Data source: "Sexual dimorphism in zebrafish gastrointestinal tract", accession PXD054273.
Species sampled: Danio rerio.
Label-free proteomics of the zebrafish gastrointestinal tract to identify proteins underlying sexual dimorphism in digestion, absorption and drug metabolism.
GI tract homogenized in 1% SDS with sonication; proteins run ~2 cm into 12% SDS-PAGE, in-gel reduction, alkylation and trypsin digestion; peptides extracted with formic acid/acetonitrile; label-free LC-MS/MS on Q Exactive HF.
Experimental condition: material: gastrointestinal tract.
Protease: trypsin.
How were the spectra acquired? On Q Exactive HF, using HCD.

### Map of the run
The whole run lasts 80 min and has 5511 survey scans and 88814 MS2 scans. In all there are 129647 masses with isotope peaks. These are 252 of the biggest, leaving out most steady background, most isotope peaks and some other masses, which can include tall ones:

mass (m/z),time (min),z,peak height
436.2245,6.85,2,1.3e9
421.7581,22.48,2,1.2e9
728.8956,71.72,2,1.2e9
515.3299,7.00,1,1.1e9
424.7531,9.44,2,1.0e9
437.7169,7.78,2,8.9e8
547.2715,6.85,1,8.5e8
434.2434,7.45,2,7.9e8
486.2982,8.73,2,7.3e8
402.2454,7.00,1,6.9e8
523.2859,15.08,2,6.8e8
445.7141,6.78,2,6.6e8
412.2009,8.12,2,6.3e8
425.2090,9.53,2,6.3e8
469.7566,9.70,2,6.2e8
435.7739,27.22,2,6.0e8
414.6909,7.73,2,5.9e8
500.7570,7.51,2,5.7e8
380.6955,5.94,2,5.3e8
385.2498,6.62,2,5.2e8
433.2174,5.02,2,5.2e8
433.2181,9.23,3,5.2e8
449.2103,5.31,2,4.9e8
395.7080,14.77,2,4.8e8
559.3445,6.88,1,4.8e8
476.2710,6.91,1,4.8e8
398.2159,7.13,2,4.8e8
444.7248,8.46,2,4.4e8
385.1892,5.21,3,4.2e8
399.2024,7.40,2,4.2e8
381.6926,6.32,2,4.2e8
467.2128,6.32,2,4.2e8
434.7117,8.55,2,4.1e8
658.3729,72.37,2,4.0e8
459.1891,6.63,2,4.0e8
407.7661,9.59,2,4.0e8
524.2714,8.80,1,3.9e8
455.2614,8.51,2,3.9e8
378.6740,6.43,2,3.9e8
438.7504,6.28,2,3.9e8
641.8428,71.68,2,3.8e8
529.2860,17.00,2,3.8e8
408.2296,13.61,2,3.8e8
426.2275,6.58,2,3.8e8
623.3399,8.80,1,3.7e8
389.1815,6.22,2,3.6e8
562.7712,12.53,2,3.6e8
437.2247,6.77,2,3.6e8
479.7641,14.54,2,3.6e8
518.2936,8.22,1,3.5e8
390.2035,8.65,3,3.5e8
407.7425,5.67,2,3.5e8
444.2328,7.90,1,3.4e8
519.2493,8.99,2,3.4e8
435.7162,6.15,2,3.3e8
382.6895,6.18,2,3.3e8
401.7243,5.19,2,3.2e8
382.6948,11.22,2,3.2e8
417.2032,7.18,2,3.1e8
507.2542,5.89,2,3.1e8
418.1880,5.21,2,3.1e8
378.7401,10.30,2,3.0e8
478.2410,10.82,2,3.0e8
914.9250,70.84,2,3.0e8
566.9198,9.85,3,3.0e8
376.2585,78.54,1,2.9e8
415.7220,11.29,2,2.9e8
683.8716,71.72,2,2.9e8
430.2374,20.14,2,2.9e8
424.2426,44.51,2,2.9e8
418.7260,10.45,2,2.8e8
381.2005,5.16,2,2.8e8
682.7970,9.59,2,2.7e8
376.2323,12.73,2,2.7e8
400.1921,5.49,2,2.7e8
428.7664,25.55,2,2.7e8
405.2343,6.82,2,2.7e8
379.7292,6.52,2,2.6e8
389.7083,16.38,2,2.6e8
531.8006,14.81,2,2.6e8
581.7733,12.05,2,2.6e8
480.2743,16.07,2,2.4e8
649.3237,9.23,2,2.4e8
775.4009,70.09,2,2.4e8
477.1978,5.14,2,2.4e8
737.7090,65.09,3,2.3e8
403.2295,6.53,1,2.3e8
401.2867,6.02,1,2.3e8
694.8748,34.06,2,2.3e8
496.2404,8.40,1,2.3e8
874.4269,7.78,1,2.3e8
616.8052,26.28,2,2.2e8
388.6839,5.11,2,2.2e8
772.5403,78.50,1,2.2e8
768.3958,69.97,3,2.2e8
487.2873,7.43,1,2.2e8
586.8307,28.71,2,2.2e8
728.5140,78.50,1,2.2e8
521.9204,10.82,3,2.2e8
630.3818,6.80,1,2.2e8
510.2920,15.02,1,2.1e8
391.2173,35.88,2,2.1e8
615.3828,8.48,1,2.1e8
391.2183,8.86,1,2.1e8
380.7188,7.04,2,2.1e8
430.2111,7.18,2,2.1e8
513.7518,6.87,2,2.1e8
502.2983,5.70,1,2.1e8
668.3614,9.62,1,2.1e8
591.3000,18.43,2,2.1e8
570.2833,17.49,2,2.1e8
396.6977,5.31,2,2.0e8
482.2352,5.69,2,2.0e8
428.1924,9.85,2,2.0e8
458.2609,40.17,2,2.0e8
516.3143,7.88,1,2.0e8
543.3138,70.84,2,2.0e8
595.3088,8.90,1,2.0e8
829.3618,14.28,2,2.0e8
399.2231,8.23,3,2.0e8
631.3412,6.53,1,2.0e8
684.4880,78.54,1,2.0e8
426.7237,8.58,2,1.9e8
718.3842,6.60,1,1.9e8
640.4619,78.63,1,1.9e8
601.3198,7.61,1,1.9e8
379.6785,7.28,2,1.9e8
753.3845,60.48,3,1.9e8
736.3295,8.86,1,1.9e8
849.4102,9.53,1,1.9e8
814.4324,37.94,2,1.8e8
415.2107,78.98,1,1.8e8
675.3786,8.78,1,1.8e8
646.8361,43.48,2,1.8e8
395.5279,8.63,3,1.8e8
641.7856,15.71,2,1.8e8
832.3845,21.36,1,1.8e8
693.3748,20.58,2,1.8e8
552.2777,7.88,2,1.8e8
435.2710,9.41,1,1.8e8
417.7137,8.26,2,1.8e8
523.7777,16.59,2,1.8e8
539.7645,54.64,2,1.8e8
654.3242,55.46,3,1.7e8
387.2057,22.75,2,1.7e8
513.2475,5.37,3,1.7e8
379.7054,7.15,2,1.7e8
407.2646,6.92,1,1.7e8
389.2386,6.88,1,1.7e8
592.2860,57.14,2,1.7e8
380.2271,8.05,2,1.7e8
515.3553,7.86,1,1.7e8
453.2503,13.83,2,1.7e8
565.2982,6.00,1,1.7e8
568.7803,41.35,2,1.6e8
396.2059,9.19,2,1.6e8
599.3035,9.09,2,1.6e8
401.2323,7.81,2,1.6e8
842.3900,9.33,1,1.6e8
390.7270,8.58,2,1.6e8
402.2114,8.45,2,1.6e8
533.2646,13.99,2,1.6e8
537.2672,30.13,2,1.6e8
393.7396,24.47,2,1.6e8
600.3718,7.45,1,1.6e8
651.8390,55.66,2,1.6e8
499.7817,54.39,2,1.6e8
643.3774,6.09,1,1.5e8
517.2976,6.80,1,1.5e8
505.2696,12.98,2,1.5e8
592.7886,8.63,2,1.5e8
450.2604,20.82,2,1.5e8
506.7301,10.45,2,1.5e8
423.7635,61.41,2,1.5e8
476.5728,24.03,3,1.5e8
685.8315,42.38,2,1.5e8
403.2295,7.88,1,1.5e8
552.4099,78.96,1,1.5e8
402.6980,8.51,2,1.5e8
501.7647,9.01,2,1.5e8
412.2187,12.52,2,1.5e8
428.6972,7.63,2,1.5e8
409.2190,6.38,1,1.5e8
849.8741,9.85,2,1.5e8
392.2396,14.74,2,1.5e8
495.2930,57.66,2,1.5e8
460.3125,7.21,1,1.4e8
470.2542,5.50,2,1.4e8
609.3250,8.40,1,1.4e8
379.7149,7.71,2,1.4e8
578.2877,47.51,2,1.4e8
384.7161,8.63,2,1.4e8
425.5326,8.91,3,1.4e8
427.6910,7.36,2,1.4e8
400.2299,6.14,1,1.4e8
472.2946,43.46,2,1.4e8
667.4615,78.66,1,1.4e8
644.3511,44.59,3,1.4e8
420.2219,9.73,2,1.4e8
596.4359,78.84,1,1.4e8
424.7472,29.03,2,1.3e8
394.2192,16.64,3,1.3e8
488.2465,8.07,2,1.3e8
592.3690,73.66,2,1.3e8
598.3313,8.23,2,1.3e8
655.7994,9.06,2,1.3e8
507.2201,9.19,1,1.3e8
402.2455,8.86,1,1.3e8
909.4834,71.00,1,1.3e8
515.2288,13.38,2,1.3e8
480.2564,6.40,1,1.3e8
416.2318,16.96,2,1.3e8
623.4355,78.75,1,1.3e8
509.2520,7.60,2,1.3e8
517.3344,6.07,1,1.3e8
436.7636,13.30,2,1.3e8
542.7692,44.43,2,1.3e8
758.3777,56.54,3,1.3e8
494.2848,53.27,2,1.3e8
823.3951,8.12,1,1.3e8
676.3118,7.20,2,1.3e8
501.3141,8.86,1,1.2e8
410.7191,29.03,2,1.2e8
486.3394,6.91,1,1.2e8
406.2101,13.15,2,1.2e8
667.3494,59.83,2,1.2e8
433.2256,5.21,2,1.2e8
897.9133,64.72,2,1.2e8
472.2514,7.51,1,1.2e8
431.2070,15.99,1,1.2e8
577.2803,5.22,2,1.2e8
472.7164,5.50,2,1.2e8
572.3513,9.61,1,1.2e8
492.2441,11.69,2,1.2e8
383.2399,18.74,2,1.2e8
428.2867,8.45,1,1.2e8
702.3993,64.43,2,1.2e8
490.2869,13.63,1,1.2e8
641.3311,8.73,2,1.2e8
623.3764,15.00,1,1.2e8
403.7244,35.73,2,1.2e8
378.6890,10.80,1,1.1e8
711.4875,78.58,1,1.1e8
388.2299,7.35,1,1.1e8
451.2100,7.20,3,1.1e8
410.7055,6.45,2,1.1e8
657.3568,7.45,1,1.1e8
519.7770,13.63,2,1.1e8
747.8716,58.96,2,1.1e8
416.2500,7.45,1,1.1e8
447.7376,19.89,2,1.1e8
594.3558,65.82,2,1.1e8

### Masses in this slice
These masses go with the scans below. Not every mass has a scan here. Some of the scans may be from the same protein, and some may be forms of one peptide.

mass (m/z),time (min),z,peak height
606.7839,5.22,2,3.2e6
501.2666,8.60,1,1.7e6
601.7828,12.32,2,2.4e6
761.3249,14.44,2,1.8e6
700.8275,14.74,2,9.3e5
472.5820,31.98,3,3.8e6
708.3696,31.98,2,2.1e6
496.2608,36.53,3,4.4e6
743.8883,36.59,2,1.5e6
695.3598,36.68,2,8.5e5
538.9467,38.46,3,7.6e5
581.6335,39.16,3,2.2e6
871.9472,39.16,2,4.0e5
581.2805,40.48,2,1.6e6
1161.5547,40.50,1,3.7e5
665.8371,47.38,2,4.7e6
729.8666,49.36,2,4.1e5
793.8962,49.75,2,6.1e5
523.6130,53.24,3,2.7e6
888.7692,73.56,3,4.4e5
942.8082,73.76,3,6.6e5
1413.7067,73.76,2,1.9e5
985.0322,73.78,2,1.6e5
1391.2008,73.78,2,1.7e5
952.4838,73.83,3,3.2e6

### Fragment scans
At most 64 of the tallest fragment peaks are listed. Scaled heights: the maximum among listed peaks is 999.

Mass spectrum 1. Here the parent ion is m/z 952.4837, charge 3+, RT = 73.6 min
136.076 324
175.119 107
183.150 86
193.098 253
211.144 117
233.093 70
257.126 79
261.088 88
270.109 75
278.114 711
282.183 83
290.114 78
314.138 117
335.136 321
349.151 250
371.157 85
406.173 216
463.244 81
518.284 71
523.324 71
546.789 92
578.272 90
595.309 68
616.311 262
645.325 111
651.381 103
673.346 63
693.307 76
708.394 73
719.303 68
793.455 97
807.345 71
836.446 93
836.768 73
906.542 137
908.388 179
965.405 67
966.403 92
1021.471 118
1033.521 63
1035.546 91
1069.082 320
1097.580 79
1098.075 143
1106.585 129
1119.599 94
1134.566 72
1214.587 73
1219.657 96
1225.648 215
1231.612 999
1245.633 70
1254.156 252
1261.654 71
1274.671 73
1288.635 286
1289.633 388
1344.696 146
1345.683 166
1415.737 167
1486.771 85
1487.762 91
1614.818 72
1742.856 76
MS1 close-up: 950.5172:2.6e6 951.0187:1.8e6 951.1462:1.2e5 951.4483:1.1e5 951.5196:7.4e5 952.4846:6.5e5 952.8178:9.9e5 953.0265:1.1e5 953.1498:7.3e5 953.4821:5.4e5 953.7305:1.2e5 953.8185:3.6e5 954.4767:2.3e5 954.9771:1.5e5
Fragment assignments: 1231.61 (y(10)) | 278.11 (b(2)) | 136.08 (Y immonium) | 1069.08 (y(19)(2+)) | 616.31 (y(10)(2+)) | 1254.16 (y(22)(2+)) | 349.15 (b(3)) | 908.39 (y(7)) | 1415.74 (y(12)) | 1344.70 (y(11)) | 1021.47 (y(8)) | 211.14 (LP internal) | 175.12 (y(1)) | 651.38 (PALLQQ internal) | 1119.60 (y(20)(2+)) | 578.27 (y(4)) | 261.09 (b(2)-NH3) | 183.15 (LP-CO internal) | 1486.77 (y(13)) | 371.16 (PD[+57.0215]T internal) | 282.18 (PAL internal) | 463.24 (y(3)) | 257.13 (QQ internal) | 693.31 (y(5)) | 270.11 (PD[+57.0215] internal) | 1214.59 (y(10)-NH3) | 1614.82 (y(14)) | 1134.57 (y(9)) | 807.35 (y(6)) | 523.32 (PALLQ internal) | 1245.63 (y(22)-NH3(2+)) | 719.30 (b(6))
Call: YNAPD[+57.0215]TPALLQQAALPLLTNDDC[+57.0215]KR
Certainty: likely
Could also be: [+57.0215]-YNAPDTPALLQQAALPLLTNDDC[+57.0215]KR, long shot
From: chymotrypsin (ctrb.1, Q7SX97), if the peptide is right

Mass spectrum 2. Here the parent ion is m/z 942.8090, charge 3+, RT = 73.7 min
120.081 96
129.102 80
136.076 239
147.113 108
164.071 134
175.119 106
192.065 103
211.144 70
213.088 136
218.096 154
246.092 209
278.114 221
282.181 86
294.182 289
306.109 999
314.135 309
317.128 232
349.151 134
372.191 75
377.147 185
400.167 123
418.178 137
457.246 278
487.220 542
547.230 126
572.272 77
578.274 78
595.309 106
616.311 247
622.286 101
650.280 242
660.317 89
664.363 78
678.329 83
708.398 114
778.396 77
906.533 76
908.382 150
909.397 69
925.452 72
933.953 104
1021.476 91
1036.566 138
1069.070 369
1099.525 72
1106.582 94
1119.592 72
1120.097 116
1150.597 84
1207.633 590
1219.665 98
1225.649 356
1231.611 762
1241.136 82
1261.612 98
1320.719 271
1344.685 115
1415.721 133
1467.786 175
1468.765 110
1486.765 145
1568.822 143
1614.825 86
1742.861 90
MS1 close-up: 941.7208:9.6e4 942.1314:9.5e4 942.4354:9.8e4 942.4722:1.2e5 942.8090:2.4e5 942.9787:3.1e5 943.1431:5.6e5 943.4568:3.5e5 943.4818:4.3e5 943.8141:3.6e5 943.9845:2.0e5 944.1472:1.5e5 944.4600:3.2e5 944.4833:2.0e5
Fragment assignments: 306.11 (b(2)) | 1231.61 (y(10)) | 1069.07 (y(19)(2+)) | 1225.65 (y(22)(2+)) | 314.14 (PDT internal) | 616.31 (y(10)(2+)) | 136.08 (Y immonium) | 278.11 (a(2)) | 377.15 (b(3)) | 908.38 (y(7)) | 1486.77 (y(13)) | 213.09 (PD internal) | 164.07 (a(1)) | 349.15 (a(3)) | 1415.72 (y(12)) | 1120.10 (y(20)(2+) M+1) | 1344.69 (y(11)) | 1468.77 (y(13)-H2O) | 595.31 (PDTPAL internal) | 175.12 (y(1)) | 192.07 (b(1)) | 1021.48 (y(8)) | 1742.86 (y(15)) | 282.18 (PAL internal) | 1614.83 (y(14)) | 578.27 (y(4)) | 1119.59 (y(20)(2+)) | 211.14 (LP internal)
Call: [+27.9949]-YNAPDTPALLQQAALPLLTNDDC[+57.0215]KR
Certainty: very likely
From: chymotrypsin (ctrb.1, Q7SX97)

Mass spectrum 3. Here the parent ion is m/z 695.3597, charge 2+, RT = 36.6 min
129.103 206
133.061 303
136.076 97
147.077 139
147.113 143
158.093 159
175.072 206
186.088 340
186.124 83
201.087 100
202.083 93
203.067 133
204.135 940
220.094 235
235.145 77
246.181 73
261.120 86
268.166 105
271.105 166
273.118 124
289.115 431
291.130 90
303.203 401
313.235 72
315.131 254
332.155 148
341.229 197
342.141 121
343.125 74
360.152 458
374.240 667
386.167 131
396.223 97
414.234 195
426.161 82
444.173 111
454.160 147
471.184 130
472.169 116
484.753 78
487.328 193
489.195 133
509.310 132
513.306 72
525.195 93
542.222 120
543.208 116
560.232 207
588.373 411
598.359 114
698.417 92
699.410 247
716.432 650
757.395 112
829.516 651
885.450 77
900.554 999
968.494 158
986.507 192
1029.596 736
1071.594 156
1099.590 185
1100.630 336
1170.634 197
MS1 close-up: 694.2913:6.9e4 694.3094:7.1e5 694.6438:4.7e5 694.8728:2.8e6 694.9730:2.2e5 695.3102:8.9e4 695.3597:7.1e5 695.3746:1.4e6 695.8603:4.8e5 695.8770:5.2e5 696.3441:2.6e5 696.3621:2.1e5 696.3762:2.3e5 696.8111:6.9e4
Fragment assignments: 133.06 (y(1)) | 220.09 (y(2)) | 1170.63 (b(10)) | 341.23 (b(3)) | 986.51 (b(8)) | 1099.59 (b(9)) | 968.49 (b(8)-H2O) | 1071.59 (a(9)) | 203.07 (y(2)-NH3) | 273.12 (y(3)-H2O) | 757.40 (b(6)) | 202.08 (y(2)-H2O) | 291.13 (y(3)) | 484.75 (b(8)-H2O(2+)) | 885.45 (b(7)) | 313.24 (a(3))
Call: LRAW[+15.9949]VDQTIASN
Certainty: likely
From: chymotrypsin (ctrb.1, Q7SX97), if the peptide is right

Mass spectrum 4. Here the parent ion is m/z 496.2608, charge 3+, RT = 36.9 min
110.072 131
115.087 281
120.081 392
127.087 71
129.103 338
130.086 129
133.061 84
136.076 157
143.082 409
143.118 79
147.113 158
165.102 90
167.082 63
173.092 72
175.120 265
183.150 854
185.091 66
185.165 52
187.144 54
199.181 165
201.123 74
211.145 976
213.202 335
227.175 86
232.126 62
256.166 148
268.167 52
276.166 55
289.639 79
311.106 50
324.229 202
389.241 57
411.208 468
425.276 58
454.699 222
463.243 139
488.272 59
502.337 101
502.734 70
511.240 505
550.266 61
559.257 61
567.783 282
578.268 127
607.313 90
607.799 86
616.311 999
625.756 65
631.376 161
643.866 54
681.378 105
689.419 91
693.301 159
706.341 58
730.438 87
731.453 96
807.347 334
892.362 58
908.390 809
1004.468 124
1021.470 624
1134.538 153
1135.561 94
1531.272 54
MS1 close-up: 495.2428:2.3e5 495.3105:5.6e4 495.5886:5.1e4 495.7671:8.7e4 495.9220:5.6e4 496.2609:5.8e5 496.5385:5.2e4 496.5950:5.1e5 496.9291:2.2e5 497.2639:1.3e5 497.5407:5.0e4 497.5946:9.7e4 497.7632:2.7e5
Against scan 2, the neutral mass is about 1339.64 Da lighter. Shared peaks include that scan's y(1), y(4), y(7), y(8) and y(10)(2+).
Fragment assignments: 616.31 (y(10)(2+)) | 211.15 (LP internal) | 183.15 (LP-CO internal) | 908.39 (y(7)) | 1021.47 (y(8)) | 511.24 (y(8)(2+)) | 411.21 (y(10)(3+)) | 143.08 (b(2)) | 807.35 (y(6)) | 567.78 (y(9)(2+)) | 115.09 (a(2)) | 175.12 (y(1)) | 454.70 (y(7)(2+)) | 324.23 (LPL internal) | 199.18 (LL-CO internal) | 693.30 (y(5)) | 256.17 (b(3)) | 463.24 (y(3)) | 578.27 (y(4)) | 607.80 (y(10)-NH3(2+)) | 227.18 (LL internal) | 289.64 (y(4)(2+)) | 502.73 (y(8)-NH3(2+)) | 232.13 (y(3)(2+)) | 425.28 (PLLT internal)
Call: AALPLLTNDDC[+57.0215]KR
Certainty: near certain
From: chymotrypsin (ctrb.1, Q7SX97)

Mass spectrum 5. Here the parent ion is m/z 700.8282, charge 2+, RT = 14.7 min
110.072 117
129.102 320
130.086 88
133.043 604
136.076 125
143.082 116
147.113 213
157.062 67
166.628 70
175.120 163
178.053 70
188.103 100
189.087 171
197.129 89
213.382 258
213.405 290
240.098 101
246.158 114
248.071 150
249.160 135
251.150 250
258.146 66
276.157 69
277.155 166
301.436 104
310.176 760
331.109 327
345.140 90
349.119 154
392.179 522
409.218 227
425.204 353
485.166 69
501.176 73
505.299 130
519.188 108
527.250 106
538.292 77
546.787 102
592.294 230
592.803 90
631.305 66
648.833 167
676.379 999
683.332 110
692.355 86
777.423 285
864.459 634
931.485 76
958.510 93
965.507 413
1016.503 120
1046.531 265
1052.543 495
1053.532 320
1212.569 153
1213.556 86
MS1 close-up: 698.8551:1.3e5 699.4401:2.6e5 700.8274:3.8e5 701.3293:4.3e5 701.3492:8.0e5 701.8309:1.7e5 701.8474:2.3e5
Fragment assignments: 676.38 (y(6)) | 864.46 (y(8)) | 133.04 (C(cam) immonium) | 1052.54 (y(10)) | 965.51 (y(9)) | 331.11 (b(3)-H2O) | 777.42 (y(7)) | 409.22 (y(3)) | 189.09 (b(2)) | 175.12 (y(1)) | 349.12 (b(3)) | 1212.57 (y(11)) | 136.08 (Y immonium) | 246.16 (y(2)) | 519.19 (b(5)-H2O)
Call: STC[+57.0215]STSTPAVYAR
Certainty: near certain
From: chymotrypsin (ctrb.1, Q7SX97)

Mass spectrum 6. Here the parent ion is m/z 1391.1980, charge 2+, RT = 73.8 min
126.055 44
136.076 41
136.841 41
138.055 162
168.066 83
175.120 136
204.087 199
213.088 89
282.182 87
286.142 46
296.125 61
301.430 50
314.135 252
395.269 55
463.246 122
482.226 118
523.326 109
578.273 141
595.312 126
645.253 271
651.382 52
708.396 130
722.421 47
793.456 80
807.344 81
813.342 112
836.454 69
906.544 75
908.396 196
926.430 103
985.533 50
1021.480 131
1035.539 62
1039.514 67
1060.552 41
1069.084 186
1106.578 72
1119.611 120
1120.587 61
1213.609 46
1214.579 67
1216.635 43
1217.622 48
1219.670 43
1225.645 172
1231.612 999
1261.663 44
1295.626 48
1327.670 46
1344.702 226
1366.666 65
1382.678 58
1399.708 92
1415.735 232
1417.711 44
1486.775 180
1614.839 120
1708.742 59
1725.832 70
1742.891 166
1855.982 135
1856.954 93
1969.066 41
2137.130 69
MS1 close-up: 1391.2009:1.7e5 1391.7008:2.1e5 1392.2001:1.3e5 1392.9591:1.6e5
Relative to scan 2, this peptide measures about 45.02 Da lighter. The peaks in common include scan 2's y(11), y(12), y(13), y(14), y(15), y(19)(2+), y(20)(2+) and y(22)(2+).
Fragment assignments: 1231.61 (y(10)) | 645.25 (b(6)) | 314.14 (PDT internal) | 1415.74 (y(12)) | 1344.70 (y(11)) | 908.40 (y(7)) | 1069.08 (y(19)(2+)) | 1486.78 (y(13)) | 1225.65 (y(22)(2+)) | 1742.89 (y(15)) | 578.27 (y(4)) | 175.12 (y(1)) | 1855.98 (y(16)) | 1021.48 (y(8)) | 595.31 (PDTPAL internal) | 463.25 (y(3)) | 1614.84 (y(14)) | 1119.61 (y(20)(2+)) | 482.23 (PDTPA internal) | 813.34 (b(8)) | 523.33 (PALLQ internal) | 926.43 (b(9)) | 213.09 (PD internal) | 282.18 (PAL internal) | 807.34 (y(6)) | 2137.13 (y(19)) | 1214.58 (y(10)-NH3) | 1039.51 (b(10)) | 1366.67 (b(13)) | 296.13 (PDT-H2O internal) | 1382.68 (prec-NH3(2+)) | 395.27 (PALL internal) | 651.38 (PALLQQ internal) | 1295.63 (b(12)) | 1213.61 (y(10)-H2O) | 1327.67 (y(11)-NH3) | 1216.64 (y(22)-H2O(2+)) | 136.08 (Y immonium) | 1969.07 (y(17))
Call: YN[-17.0265]APDTPALLQQAALPLLTNDDC[+57.0215]KR
Certainty: likely
From: chymotrypsin (ctrb.1, Q7SX97), if the peptide is right

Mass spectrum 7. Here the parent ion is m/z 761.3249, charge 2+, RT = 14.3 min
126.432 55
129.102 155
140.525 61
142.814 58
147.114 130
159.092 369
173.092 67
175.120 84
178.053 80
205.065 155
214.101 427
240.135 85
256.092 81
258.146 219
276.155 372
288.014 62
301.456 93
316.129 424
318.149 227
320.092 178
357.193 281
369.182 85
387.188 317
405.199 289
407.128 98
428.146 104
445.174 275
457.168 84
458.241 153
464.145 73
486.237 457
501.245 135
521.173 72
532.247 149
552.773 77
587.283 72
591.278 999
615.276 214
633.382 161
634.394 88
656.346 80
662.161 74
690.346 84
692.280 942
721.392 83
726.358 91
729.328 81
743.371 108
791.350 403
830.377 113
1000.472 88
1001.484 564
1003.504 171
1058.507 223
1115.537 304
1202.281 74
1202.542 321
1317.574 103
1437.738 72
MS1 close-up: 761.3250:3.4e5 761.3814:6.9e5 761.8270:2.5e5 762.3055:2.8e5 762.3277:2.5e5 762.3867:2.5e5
Fragment assignments: 692.28 (y(5)) | 1001.48 (y(8)) | 791.35 (y(6)) | 1202.54 (y(11)) | 1115.54 (y(10)) | 1058.51 (y(9)) | 320.09 (b(3)) | 205.07 (b(2)) | 532.25 (y(4)) | 501.25 (y(8)(2+)) | 830.38 (b(9)) | 1317.57 (y(12)) | 407.13 (b(4)) | 175.12 (y(1)) | 457.17 (b(6)-CH4SO) | 256.09 (b(3)-CH4SO) | 729.33 (prec-CH4SO(2+)) | 464.15 (b(5)) | 521.17 (b(6))
Call: M[+15.9949]GDSGGPLVC[+57.0215]ENNR
Certainty: near certain
From: chymotrypsin (ctrb.1, Q7SX97)

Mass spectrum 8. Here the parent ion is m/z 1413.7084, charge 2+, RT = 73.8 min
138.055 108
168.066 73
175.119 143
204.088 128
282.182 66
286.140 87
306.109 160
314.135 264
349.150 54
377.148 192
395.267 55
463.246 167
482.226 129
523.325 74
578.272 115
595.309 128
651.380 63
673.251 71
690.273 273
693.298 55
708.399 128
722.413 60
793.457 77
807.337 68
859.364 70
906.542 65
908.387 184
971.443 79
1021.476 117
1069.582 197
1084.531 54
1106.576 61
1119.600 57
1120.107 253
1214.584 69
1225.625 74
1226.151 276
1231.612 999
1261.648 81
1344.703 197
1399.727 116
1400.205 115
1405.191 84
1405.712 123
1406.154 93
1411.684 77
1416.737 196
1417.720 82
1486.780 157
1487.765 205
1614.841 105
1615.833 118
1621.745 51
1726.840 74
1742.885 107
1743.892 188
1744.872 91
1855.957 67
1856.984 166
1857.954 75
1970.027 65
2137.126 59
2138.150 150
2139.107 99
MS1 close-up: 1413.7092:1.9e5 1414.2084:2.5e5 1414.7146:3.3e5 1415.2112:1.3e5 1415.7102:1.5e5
The same neutral mass as scan 2, at another charge and at about the same time. Recurring here: scan 2's y(8), y(10), y(11), y(13), y(14), y(15), y(20)(2+) and y(22)(2+).
Fragment assignments: 1231.61 (y(10)) | 690.27 (b(6)) | 314.14 (PDT internal) | 1344.70 (y(11)) | 377.15 (b(3)) | 1743.89 (y(15) M+1) | 908.39 (y(7)) | 463.25 (y(3)) | 306.11 (b(2)) | 1486.78 (y(13)) | 175.12 (y(1)) | 482.23 (PDTPA internal) | 595.31 (PDTPAL internal) | 1615.83 (y(14) M+1) | 1021.48 (y(8)) | 578.27 (y(4)) | 1742.89 (y(15)) | 1614.84 (y(14)) | 1405.19 (prec-NH3(2+)) | 971.44 (b(9)) | 1411.68 (b(13)) | 1225.63 (y(22)(2+)) | 523.33 (PALLQ internal) | 673.25 (b(6)-NH3) | 1214.58 (y(10)-NH3) | 807.34 (y(6)) | 1855.96 (y(16)) | 282.18 (PAL internal) | 651.38 (PALLQQ internal) | 2137.13 (y(19)) | 1119.60 (y(20)(2+)) | 693.30 (y(5)) | 395.27 (PALL internal) | 349.15 (a(3)) | 1084.53 (b(10))
Call: [+27.9949]-YNAPDTPALLQQAALPLLTNDDC[+57.0215]KR
Certainty: very likely
From: chymotrypsin (ctrb.1, Q7SX97)

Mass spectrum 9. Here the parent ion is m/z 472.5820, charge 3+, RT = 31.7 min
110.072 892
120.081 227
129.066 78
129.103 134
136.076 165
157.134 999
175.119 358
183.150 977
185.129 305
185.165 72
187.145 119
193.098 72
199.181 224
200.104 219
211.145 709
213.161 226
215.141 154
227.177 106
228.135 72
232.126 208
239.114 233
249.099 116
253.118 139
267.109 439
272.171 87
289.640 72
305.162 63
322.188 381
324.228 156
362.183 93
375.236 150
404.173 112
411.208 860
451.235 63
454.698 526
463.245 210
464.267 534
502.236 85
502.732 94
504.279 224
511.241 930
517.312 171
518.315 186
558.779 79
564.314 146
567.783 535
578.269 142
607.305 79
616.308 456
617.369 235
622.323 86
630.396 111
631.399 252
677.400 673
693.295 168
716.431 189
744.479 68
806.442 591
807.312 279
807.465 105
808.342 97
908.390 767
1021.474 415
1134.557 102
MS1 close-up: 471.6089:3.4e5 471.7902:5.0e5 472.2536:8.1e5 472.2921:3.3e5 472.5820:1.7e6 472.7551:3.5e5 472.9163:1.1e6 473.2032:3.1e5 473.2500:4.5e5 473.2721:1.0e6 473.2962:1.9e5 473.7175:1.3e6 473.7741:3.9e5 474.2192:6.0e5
Compared with scan 4, the neutral mass is about 71.04 Da lighter. Recurring here: that scan's y(5), y(7), y(7)(2+), y(8), y(8)(2+), y(9)(2+), y(10)(2+) and y(10)(3+). Shifted by that mass: that scan's b(3) to 185.13 (b(2) here).
Fragment assignments: 157.13 (a(2)) | 511.24 (y(8)(2+)) | 411.21 (y(10)(3+)) | 908.39 (y(7)) | 567.78 (y(9)(2+)) | 454.70 (y(7)(2+)) | 616.31 (y(10)(2+)) | 1021.47 (y(8)) | 175.12 (y(1)) | 185.13 (b(2)) | 463.25 (y(3)) | 232.13 (y(3)(2+)) | 693.30 (y(5)) | 324.23 (LPL internal) | 578.27 (y(4)) | 404.17 (y(6)(2+)) | 1134.56 (y(9)) | 502.73 (y(8)-NH3(2+)) | 502.24 (y(8)-H2O(2+)) | 607.31 (y(10)-H2O(2+)) | 558.78 (y(9)-H2O(2+)) | 289.64 (y(4)(2+))
Call: ALPLLTNDDC[+57.0215]KR
Certainty: near certain
From: chymotrypsin (ctrb.1, Q7SX97)

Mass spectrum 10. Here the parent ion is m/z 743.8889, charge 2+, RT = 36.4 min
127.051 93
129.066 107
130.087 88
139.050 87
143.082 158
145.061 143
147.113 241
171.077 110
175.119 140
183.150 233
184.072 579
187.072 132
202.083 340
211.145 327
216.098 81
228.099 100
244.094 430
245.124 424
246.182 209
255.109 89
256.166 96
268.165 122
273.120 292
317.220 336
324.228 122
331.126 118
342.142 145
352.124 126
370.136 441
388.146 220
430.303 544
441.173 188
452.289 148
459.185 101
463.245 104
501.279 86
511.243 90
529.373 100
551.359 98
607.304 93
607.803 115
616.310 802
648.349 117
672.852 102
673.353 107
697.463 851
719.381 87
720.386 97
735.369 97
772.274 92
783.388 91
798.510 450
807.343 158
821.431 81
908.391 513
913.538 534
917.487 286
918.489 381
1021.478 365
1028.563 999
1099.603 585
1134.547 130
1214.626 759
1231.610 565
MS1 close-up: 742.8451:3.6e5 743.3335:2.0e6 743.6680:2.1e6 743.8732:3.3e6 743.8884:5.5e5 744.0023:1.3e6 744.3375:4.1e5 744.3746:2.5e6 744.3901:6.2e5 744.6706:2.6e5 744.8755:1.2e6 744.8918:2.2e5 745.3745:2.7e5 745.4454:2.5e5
The same neutral mass as scan 4, at another charge. The peaks in common include scan 4's b(3), y(1), y(3), y(6), y(7), y(8), y(8)(2+) and y(10)(2+).
Fragment assignments: 616.31 (y(10)(2+)) | 1231.61 (y(10)) | 908.39 (y(7)) | 1021.48 (y(8)) | 807.34 (y(6)) | 143.08 (b(2)) | 175.12 (y(1)) | 324.23 (LPL internal) | 331.13 (TND internal) | 607.80 (y(10)-H2O(2+) M+1) | 673.35 (y(11)(2+) M+1) | 463.25 (y(3)) | 672.85 (y(11)(2+)) | 735.37 (prec-NH3(2+)) | 256.17 (b(3)) | 607.30 (y(10)-H2O(2+)) | 511.24 (y(8)(2+))
Call: AALPLLTNDDC[+57.0215]KR
Certainty: near certain
From: chymotrypsin (ctrb.1, Q7SX97)

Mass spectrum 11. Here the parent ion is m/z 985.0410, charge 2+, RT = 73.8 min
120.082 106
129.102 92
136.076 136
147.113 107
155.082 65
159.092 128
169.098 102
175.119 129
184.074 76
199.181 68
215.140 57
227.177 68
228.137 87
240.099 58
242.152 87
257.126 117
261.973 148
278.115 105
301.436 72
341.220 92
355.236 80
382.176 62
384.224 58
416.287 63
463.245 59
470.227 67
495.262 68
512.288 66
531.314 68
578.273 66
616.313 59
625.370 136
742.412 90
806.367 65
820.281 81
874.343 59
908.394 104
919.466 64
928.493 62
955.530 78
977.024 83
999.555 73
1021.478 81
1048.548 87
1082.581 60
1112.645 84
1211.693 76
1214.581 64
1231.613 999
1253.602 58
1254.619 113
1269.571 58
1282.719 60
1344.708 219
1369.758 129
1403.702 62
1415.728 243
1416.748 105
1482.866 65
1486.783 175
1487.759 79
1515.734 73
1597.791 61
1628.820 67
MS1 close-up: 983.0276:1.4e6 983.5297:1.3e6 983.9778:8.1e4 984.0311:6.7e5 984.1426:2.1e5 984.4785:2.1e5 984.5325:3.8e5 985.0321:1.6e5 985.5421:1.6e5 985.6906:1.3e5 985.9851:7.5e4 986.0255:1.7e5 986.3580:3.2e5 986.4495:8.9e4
Against scan 10, this peptide measures about 482.30 Da heavier. Recurring here: scan 10's y(1), y(3), y(7), y(8), y(10) and y(10)(2+).
Fragment assignments: 1231.61 (y(10)) | 1415.73 (y(12)) | 1344.71 (y(11)) | 1486.78 (y(13)) | 625.37 (b(6)) | 175.12 (y(1)) | 257.13 (QQ internal) | 908.39 (y(7)) | 242.15 (LQ internal) | 1021.48 (y(8)) | 355.24 (b(3)) | 199.18 (a(2)) | 227.18 (b(2)) | 578.27 (y(4)) | 1214.58 (y(10)-NH3) | 928.49 (y(16)(2+)) | 1597.79 (y(14)-NH3) | 463.25 (y(3)) | 616.31 (y(10)(2+)) | 384.22 (QAAL internal) | 215.14 (LT internal)
Call: LLQQAALPLLTNDDC[+57.0215]KR
Certainty: very likely
From: chymotrypsin (ctrb.1, Q7SX97)

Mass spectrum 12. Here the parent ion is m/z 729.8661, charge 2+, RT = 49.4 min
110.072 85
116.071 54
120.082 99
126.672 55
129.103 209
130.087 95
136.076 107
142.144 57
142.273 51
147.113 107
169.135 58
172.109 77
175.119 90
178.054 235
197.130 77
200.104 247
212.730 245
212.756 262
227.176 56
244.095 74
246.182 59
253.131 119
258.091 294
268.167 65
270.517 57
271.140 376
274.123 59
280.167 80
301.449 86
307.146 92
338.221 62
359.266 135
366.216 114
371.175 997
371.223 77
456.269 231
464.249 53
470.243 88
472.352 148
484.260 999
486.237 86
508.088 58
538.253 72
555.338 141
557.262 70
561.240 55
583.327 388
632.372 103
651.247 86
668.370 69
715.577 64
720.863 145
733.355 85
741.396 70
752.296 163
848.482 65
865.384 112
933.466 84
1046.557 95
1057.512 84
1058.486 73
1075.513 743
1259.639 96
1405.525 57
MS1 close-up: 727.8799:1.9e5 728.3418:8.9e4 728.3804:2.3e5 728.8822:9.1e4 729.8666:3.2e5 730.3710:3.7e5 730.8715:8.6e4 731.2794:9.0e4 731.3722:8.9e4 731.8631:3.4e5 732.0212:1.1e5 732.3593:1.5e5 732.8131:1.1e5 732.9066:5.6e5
Fragment assignments: 1075.51 (y(9)) | 271.14 (b(3)) | 200.10 (b(2)) | 129.10 (y(1)-H2O) | 752.30 (y(6)) | 720.86 (prec-H2O(2+)) | 253.13 (b(3)-H2O) | 366.22 (b(4)-H2O) | 865.38 (y(7)) | 147.11 (y(1)) | 1259.64 (y(11)) | 130.09 (y(1)-NH3) | 307.15 (y(2)) | 651.25 (y(5)) | 1057.51 (y(9)-H2O) | 172.11 (a(2)) | 1058.49 (y(9)-NH3) | 538.25 (y(9)(2+)) | 464.25 (b(5)-NH3)
Call: QAALPLLTNDDC[+57.0215]K
Certainty: near certain
From: chymotrypsin (ctrb.1, Q7SX97)

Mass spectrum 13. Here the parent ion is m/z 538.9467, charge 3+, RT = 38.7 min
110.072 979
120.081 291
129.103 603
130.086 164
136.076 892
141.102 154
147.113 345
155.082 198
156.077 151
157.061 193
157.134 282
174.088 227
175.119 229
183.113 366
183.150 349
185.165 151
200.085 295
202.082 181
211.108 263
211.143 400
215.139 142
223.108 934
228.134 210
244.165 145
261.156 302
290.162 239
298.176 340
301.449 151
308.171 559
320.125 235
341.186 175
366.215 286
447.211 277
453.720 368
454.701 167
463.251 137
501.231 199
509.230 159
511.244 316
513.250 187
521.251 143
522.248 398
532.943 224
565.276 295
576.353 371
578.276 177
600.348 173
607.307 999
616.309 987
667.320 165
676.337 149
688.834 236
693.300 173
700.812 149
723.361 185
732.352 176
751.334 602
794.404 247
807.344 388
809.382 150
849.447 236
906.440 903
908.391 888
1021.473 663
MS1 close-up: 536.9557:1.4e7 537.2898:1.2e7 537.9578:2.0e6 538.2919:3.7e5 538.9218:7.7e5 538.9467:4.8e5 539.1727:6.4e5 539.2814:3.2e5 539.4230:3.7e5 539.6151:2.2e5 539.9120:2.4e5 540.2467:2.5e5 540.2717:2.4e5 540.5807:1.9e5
Against scan 10, this peptide measures about 128.06 Da heavier. Recurring here: scan 10's y(1), y(3), y(6), y(7), y(8), y(8)(2+) and y(10)(2+).
Fragment assignments: 607.31 (y(10)-H2O(2+)) | 616.31 (y(10)(2+)) | 908.39 (y(7)) | 1021.47 (y(8)) | 807.34 (y(6)) | 576.35 (b(6)-H2O) | 511.24 (y(8)(2+)) | 366.22 (b(4)-H2O) | 175.12 (y(1)) | 532.94 (prec-H2O(3+)) | 578.28 (y(4)) | 693.30 (y(5)) | 454.70 (y(7)(2+)) | 463.25 (y(3))
Call: QAALPLLTNDDC[+57.0215]KR
Certainty: near certain
From: chymotrypsin (ctrb.1, Q7SX97)

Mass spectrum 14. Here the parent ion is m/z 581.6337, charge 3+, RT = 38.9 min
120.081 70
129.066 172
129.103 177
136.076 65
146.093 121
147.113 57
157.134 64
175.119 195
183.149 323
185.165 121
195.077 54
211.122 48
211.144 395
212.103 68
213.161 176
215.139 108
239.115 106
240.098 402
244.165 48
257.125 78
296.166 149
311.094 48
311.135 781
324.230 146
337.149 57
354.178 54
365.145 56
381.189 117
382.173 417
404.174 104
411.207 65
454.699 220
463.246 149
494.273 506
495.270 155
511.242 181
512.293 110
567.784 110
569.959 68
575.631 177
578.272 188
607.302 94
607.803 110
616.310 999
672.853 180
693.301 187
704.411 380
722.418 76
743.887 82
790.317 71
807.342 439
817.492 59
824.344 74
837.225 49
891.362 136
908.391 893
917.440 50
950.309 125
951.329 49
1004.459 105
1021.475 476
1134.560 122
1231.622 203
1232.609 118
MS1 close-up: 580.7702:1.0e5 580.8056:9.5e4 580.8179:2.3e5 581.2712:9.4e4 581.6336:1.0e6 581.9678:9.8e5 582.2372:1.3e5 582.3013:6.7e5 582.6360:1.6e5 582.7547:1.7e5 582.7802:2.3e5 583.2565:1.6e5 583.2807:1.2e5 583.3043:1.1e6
Compared with scan 13, the neutral mass is about 128.06 Da heavier. The peaks in common include scan 13's y(4), y(5), y(6), y(7), y(7)(2+), y(8), y(8)(2+) and y(10)(2+).
Fragment assignments: 616.31 (y(10)(2+)) | 908.39 (y(7)) | 311.14 (b(3)-NH3) | 494.27 (b(5)-H2O) | 1021.48 (y(8)) | 807.34 (y(6)) | 382.17 (b(4)-NH3) | 240.10 (b(2)-NH3) | 211.14 (LP internal) | 704.41 (b(7)-H2O) | 183.15 (LP-CO internal) | 454.70 (y(7)(2+)) | 1231.62 (y(10)) | 175.12 (y(1)) | 578.27 (y(4)) | 693.30 (y(5)) | 511.24 (y(8)(2+)) | 672.85 (y(11)(2+)) | 575.63 (prec-H2O(3+)) | 463.25 (y(3)) | 324.23 (LPL internal) | 891.36 (y(7)-NH3) | 1134.56 (y(9)) | 381.19 (b(4)-H2O) | 567.78 (y(9)(2+)) | 607.80 (y(10)-H2O(2+) M+1) | 215.14 (LT internal) | 239.12 (b(2)-H2O) | 404.17 (y(6)(2+)) | 607.30 (y(10)-H2O(2+)) | 743.89 (y(13)(2+)) | 257.13 (b(2)) | 722.42 (b(7)) | 790.32 (y(6)-NH3) | 817.49 (b(8)-H2O)
Call: QQAALPLLTNDDC[+57.0215]KR
Certainty: near certain
From: chymotrypsin (ctrb.1, Q7SX97)

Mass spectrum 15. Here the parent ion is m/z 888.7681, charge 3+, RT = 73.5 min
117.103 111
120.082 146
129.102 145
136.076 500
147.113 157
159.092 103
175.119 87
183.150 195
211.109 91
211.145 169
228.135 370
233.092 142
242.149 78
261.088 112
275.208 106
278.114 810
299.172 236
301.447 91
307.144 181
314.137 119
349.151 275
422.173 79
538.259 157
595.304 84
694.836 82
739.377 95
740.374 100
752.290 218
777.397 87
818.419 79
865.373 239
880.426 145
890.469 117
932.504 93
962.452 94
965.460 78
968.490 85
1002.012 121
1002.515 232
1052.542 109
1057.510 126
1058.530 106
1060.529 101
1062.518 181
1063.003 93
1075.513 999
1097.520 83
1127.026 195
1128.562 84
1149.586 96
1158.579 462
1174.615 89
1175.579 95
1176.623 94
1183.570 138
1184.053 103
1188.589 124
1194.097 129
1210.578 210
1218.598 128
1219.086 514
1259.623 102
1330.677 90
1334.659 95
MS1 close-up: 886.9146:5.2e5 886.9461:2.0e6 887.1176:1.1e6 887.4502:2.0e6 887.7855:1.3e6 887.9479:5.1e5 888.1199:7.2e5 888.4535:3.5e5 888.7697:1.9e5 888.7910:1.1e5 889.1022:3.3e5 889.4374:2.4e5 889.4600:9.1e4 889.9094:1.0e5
Fragment assignments: none
Call: no reliable match

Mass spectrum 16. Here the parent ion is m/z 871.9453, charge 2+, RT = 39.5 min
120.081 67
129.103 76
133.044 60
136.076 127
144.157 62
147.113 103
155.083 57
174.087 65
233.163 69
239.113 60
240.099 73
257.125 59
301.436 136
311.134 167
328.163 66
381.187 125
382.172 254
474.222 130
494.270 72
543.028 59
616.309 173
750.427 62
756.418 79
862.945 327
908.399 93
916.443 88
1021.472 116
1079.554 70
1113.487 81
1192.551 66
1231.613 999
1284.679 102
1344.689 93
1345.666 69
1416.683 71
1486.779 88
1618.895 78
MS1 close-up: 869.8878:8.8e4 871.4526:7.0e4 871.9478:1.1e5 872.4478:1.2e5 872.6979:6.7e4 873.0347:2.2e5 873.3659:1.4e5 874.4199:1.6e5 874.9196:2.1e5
The same neutral mass as scan 14, at another charge. The peaks in common include that scan's b(2), y(7), y(8), y(10) and y(10)(2+).
Fragment assignments: 1231.61 (y(10)) | 862.95 (prec-H2O(2+)) | 382.17 (b(4)-NH3) | 616.31 (y(10)(2+)) | 311.13 (b(3)-NH3) | 381.19 (b(4)-H2O) | 1021.47 (y(8)) | 1344.69 (y(11)) | 908.40 (y(7)) | 1486.78 (y(13)) | 240.10 (b(2)-NH3) | 494.27 (b(5)-H2O) | 328.16 (b(3)) | 239.11 (b(2)-H2O) | 133.04 (C(cam) immonium) | 257.13 (b(2))
Call: QQAALPLLTNDDC[+57.0215]KR
Certainty: very likely
From: chymotrypsin (ctrb.1, Q7SX97)

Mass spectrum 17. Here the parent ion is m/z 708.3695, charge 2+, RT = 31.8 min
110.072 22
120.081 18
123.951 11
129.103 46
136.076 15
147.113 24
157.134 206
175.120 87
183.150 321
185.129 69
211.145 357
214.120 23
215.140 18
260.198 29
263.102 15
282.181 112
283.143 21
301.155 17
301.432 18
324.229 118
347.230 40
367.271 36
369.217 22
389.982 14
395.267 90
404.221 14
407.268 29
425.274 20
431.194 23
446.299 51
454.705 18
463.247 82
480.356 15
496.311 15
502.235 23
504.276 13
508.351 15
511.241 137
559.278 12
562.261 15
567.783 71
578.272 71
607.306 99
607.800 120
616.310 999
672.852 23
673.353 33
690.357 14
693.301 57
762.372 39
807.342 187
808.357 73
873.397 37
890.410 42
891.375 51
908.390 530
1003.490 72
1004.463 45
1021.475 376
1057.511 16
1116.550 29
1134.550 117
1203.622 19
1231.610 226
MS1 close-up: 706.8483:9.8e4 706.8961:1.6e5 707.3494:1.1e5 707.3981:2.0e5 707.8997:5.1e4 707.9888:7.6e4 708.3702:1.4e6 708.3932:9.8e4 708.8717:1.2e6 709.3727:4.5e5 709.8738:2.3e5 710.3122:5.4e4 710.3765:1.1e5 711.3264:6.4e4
The same neutral mass as scan 9, in a different charge state and at about the same time. The peaks in common include that scan's y(4), y(5), y(7), y(8), y(8)(2+), y(9), y(9)(2+) and y(10)(2+).
Fragment assignments: 616.31 (y(10)(2+)) | 908.39 (y(7)) | 1021.48 (y(8)) | 211.15 (LP internal) | 183.15 (LP-CO internal) | 1231.61 (y(10)) | 157.13 (a(2)) | 807.34 (y(6)) | 511.24 (y(8)(2+)) | 607.80 (y(10)-NH3(2+)) | 324.23 (LPL internal) | 1134.55 (y(9)) | 282.18 (b(3)) | 607.31 (y(10)-H2O(2+)) | 395.27 (b(4)) | 175.12 (y(1)) | 463.25 (y(3)) | 567.78 (y(9)(2+)) | 578.27 (y(4)) | 185.13 (b(2)) | 693.30 (y(5)) | 367.27 (a(4)) | 673.35 (y(11)(2+) M+1) | 1116.55 (y(9)-H2O) | 502.24 (y(8)-H2O(2+)) | 672.85 (y(11)(2+)) | 425.27 (PLLT internal) | 215.14 (LT internal) | 480.36 (a(5)) | 508.35 (b(5))
Call: ALPLLTNDDC[+57.0215]KR
Certainty: near certain
From: chymotrypsin (ctrb.1, Q7SX97)

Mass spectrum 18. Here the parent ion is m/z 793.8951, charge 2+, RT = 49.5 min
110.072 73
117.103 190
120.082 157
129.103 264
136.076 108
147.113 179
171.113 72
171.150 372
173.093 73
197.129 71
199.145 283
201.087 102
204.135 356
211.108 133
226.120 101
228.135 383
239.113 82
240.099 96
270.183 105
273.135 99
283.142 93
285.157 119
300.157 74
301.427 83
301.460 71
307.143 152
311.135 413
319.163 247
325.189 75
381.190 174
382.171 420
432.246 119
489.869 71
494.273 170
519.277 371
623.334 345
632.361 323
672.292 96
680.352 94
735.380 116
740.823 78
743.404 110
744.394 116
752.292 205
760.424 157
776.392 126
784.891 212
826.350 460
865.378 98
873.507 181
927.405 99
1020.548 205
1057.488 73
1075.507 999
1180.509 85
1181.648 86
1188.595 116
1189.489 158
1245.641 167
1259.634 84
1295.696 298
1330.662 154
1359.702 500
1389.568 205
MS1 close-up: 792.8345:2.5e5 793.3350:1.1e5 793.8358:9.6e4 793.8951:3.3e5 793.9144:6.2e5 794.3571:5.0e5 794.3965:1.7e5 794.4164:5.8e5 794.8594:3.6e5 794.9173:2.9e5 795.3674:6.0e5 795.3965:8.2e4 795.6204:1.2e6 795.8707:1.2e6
Against scan 12, the neutral mass is about 128.06 Da heavier. The peaks in common include that scan's y(1), y(2), y(6), y(7), y(9) and y(11).
Fragment assignments: 1075.51 (y(9)) | 382.17 (b(4)-NH3) | 311.14 (b(3)-NH3) | 129.10 (y(1)-H2O) | 784.89 (prec-H2O(2+)) | 752.29 (y(6)) | 147.11 (y(1)) | 381.19 (b(4)-H2O) | 494.27 (b(5)-H2O) | 1330.66 (y(12)) | 307.14 (y(2)) | 1188.60 (y(10)) | 865.38 (y(7)) | 240.10 (b(2)-NH3) | 1259.63 (y(11)) | 239.11 (b(2)-H2O) | 1057.49 (y(9)-H2O)
Call: QQAALPLLTNDDC[+57.0215]K
Certainty: near certain
From: chymotrypsin (ctrb.1, Q7SX97)

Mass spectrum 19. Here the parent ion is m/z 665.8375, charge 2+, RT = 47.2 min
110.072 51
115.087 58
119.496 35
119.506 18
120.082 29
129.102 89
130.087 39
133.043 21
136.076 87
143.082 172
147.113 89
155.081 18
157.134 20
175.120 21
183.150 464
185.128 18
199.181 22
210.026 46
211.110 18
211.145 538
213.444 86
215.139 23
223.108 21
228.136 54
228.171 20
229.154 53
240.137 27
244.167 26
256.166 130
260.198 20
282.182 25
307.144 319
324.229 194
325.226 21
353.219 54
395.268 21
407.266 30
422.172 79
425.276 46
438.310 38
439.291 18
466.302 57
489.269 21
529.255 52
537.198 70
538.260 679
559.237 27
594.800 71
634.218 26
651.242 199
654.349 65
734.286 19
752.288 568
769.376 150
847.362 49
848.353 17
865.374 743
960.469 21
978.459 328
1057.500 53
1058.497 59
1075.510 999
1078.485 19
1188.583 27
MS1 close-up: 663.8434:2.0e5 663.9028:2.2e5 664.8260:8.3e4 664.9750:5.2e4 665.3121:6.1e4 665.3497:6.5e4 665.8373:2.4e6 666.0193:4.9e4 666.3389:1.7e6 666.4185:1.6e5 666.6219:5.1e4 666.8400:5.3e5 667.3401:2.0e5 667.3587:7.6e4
Relative to scan 12, the neutral mass is about 128.06 Da lighter. The peaks in common include that scan's y(1), y(2), y(5), y(6), y(7), y(9) and y(9)(2+). Moved by the same mass: scan 12's b(3) to 143.08 (b(2) here).
Fragment assignments: 1075.51 (y(9)) | 865.37 (y(7)) | 538.26 (y(9)(2+)) | 752.29 (y(6)) | 211.15 (LP internal) | 183.15 (LP-CO internal) | 978.46 (y(8)) | 307.14 (y(2)) | 651.24 (y(5)) | 324.23 (LPL internal) | 143.08 (b(2)) | 256.17 (b(3)) | 147.11 (y(1)) | 129.10 (y(1)-H2O) | 422.17 (y(3)) | 594.80 (y(10)(2+)) | 537.20 (y(4)) | 654.35 (PLLTND internal) | 1058.50 (y(9)-H2O M+1) | 115.09 (a(2)) | 466.30 (b(5)) | 353.22 (b(4)) | 1057.50 (y(9)-H2O) | 529.26 (y(9)-H2O(2+)) | 847.36 (y(7)-H2O) | 425.28 (PLLT internal) | 130.09 (y(1)-NH3) | 438.31 (a(5)) | 634.22 (y(5)-NH3) | 282.18 (ALP internal) | 215.14 (LT internal) | 133.04 (C(cam) immonium) | 395.27 (ALPL internal) | 325.23 (a(4)) | 228.17 (a(3)) | 157.13 (AL-CO internal) | 185.13 (AL internal) | 848.35 (y(7)-NH3)
Call: AALPLLTNDDC[+57.0215]K
Certainty: near certain
From: chymotrypsin (ctrb.1, Q7SX97)

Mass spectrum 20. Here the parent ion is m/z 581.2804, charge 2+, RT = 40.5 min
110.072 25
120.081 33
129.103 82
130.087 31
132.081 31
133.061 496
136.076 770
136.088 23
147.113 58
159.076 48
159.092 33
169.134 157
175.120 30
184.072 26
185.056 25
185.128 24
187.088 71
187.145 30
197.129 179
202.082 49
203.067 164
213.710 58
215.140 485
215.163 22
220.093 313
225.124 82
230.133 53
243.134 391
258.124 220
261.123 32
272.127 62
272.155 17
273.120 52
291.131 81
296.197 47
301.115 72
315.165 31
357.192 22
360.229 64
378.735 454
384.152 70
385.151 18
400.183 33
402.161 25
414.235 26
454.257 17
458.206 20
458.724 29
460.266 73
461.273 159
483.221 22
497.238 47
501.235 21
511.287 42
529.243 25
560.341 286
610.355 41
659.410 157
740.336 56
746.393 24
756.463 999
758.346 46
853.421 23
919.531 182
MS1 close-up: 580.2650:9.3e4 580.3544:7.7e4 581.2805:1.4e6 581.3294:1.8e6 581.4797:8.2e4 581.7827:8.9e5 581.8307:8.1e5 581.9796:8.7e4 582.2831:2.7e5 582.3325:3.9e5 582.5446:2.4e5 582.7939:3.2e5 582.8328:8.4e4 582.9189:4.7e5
Fragment assignments: 133.06 (y(1)) | 220.09 (y(2)) | 258.12 (b(2)) | 203.07 (y(2)-NH3) | 291.13 (y(3)) | 384.15 (D[+57.0215]QT-H2O internal) | 740.34 (b(6)-H2O) | 273.12 (y(3)-H2O) | 202.08 (y(2)-H2O) | 758.35 (b(6)) | 400.18 (VD[+57.0215]Q internal) | 159.09 (W immonium) | 414.24 (QTIA internal) | 529.24 (b(4)) | 402.16 (D[+57.0215]QT internal) | 853.42 (b(7)-H2O) | 357.19 (b(3)) | 501.24 (VD[+57.0215]QT internal) | 458.21 (WVD[+57.0215] internal)
Call: AWVD[+57.0215]QTIASN
Certainty: very likely
From: chymotrypsin (ctrb.1, Q7SX97)

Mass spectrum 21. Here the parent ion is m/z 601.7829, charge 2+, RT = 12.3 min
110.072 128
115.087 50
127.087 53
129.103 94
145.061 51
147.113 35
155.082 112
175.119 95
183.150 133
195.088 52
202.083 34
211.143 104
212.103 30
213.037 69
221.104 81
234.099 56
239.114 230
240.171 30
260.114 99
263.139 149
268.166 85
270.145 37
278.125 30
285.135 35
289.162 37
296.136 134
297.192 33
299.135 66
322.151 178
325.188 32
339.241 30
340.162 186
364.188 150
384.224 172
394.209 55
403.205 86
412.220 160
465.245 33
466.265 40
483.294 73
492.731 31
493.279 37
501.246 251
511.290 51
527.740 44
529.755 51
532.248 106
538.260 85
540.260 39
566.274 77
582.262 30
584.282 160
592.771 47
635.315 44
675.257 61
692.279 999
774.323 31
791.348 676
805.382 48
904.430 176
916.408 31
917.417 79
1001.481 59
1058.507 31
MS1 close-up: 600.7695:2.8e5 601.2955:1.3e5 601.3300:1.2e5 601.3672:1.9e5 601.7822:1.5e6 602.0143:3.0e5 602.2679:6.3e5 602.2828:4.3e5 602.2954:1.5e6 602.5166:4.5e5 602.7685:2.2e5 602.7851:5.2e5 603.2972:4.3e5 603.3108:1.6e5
Compared with scan 7, this peptide measures about 319.08 Da lighter. Shared peaks include scan 7's y(1), y(4), y(5), y(6), y(8), y(8)(2+) and y(9). Moved by the same mass: scan 7's b(5) to 145.06 (b(2) here), b(6) to 202.08 (b(3) here), b(9) to 511.29 (b(6) here).
Fragment assignments: 692.28 (y(5)) | 791.35 (y(6)) | 501.25 (y(8)(2+)) | 904.43 (y(7)) | 384.22 (a(5)) | 412.22 (b(5)) | 183.15 (PL-CO internal) | 155.08 (GP internal) | 532.25 (y(4)) | 211.14 (PL internal) | 175.12 (y(1)) | 403.21 (y(3)) | 268.17 (GPL internal) | 483.29 (a(6)) | 299.14 (b(4)) | 675.26 (y(5)-NH3) | 1001.48 (y(8)) | 394.21 (b(5)-H2O) | 127.09 (GP-CO internal) | 529.76 (y(9)(2+)) | 145.06 (b(2)) | 511.29 (b(6)) | 289.16 (y(2)) | 493.28 (b(6)-H2O) | 202.08 (b(3)) | 325.19 (GGPL internal) | 774.32 (y(6)-NH3) | 492.73 (y(8)-NH3(2+)) | 1058.51 (y(9)) | 212.10 (GGP internal)
Call: SGGPLVC[+57.0215]ENNR
Certainty: near certain
From: chymotrypsin (ctrb.1, Q7SX97)

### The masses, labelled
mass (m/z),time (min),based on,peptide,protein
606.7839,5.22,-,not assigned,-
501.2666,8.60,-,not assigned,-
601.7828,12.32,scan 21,SGGPLVC[+57.0215]ENNR,ctrb.1
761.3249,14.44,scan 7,M[+15.9949]GDSGGPLVC[+57.0215]ENNR,ctrb.1
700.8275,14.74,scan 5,STC[+57.0215]STSTPAVYAR,ctrb.1
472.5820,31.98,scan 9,ALPLLTNDDC[+57.0215]KR,ctrb.1
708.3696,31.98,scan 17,ALPLLTNDDC[+57.0215]KR,ctrb.1
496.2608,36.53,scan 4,AALPLLTNDDC[+57.0215]KR,ctrb.1
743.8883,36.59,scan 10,AALPLLTNDDC[+57.0215]KR,ctrb.1
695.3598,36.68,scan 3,LRAW[+15.9949]VDQTIASN (uncertain),"ctrb.1, if the peptide is right"
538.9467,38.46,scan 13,QAALPLLTNDDC[+57.0215]KR,ctrb.1
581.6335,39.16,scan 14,QQAALPLLTNDDC[+57.0215]KR,ctrb.1
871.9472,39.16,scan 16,QQAALPLLTNDDC[+57.0215]KR,ctrb.1
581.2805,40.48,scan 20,AWVD[+57.0215]QTIASN,ctrb.1
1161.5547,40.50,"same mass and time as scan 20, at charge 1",AWVD[+57.0215]QTIASN,ctrb.1
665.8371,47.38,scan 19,AALPLLTNDDC[+57.0215]K,ctrb.1
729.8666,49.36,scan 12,QAALPLLTNDDC[+57.0215]K,ctrb.1
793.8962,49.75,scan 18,QQAALPLLTNDDC[+57.0215]K,ctrb.1
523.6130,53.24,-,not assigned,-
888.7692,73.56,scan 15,not assigned,-
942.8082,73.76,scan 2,[+27.9949]-YNAPDTPALLQQAALPLLTNDDC[+57.0215]KR,ctrb.1
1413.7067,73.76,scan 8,[+27.9949]-YNAPDTPALLQQAALPLLTNDDC[+57.0215]KR,ctrb.1
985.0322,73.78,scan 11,LLQQAALPLLTNDDC[+57.0215]KR,ctrb.1
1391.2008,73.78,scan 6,YN[-17.0265]APDTPALLQQAALPLLTNDDC[+57.0215]KR (uncertain),"ctrb.1, if the peptide is right"
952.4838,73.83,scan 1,YNAPD[+57.0215]TPALLQQAALPLLTNDDC[+57.0215]KR (uncertain),"ctrb.1, if the peptide is right"

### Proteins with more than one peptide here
- Scans 2, 4, 5, 7, 8, 9, 10, 11, 12, 13, 14, 16, 17, 18, 19, 20 and 21: 13 peptides of chymotrypsin (ctrb.1, Q7SX97). These scans cover residues 164-188, 210-223, 236-248 and 254-263 of its 263 residues. Scans 1, 3 and 6 may belong here too.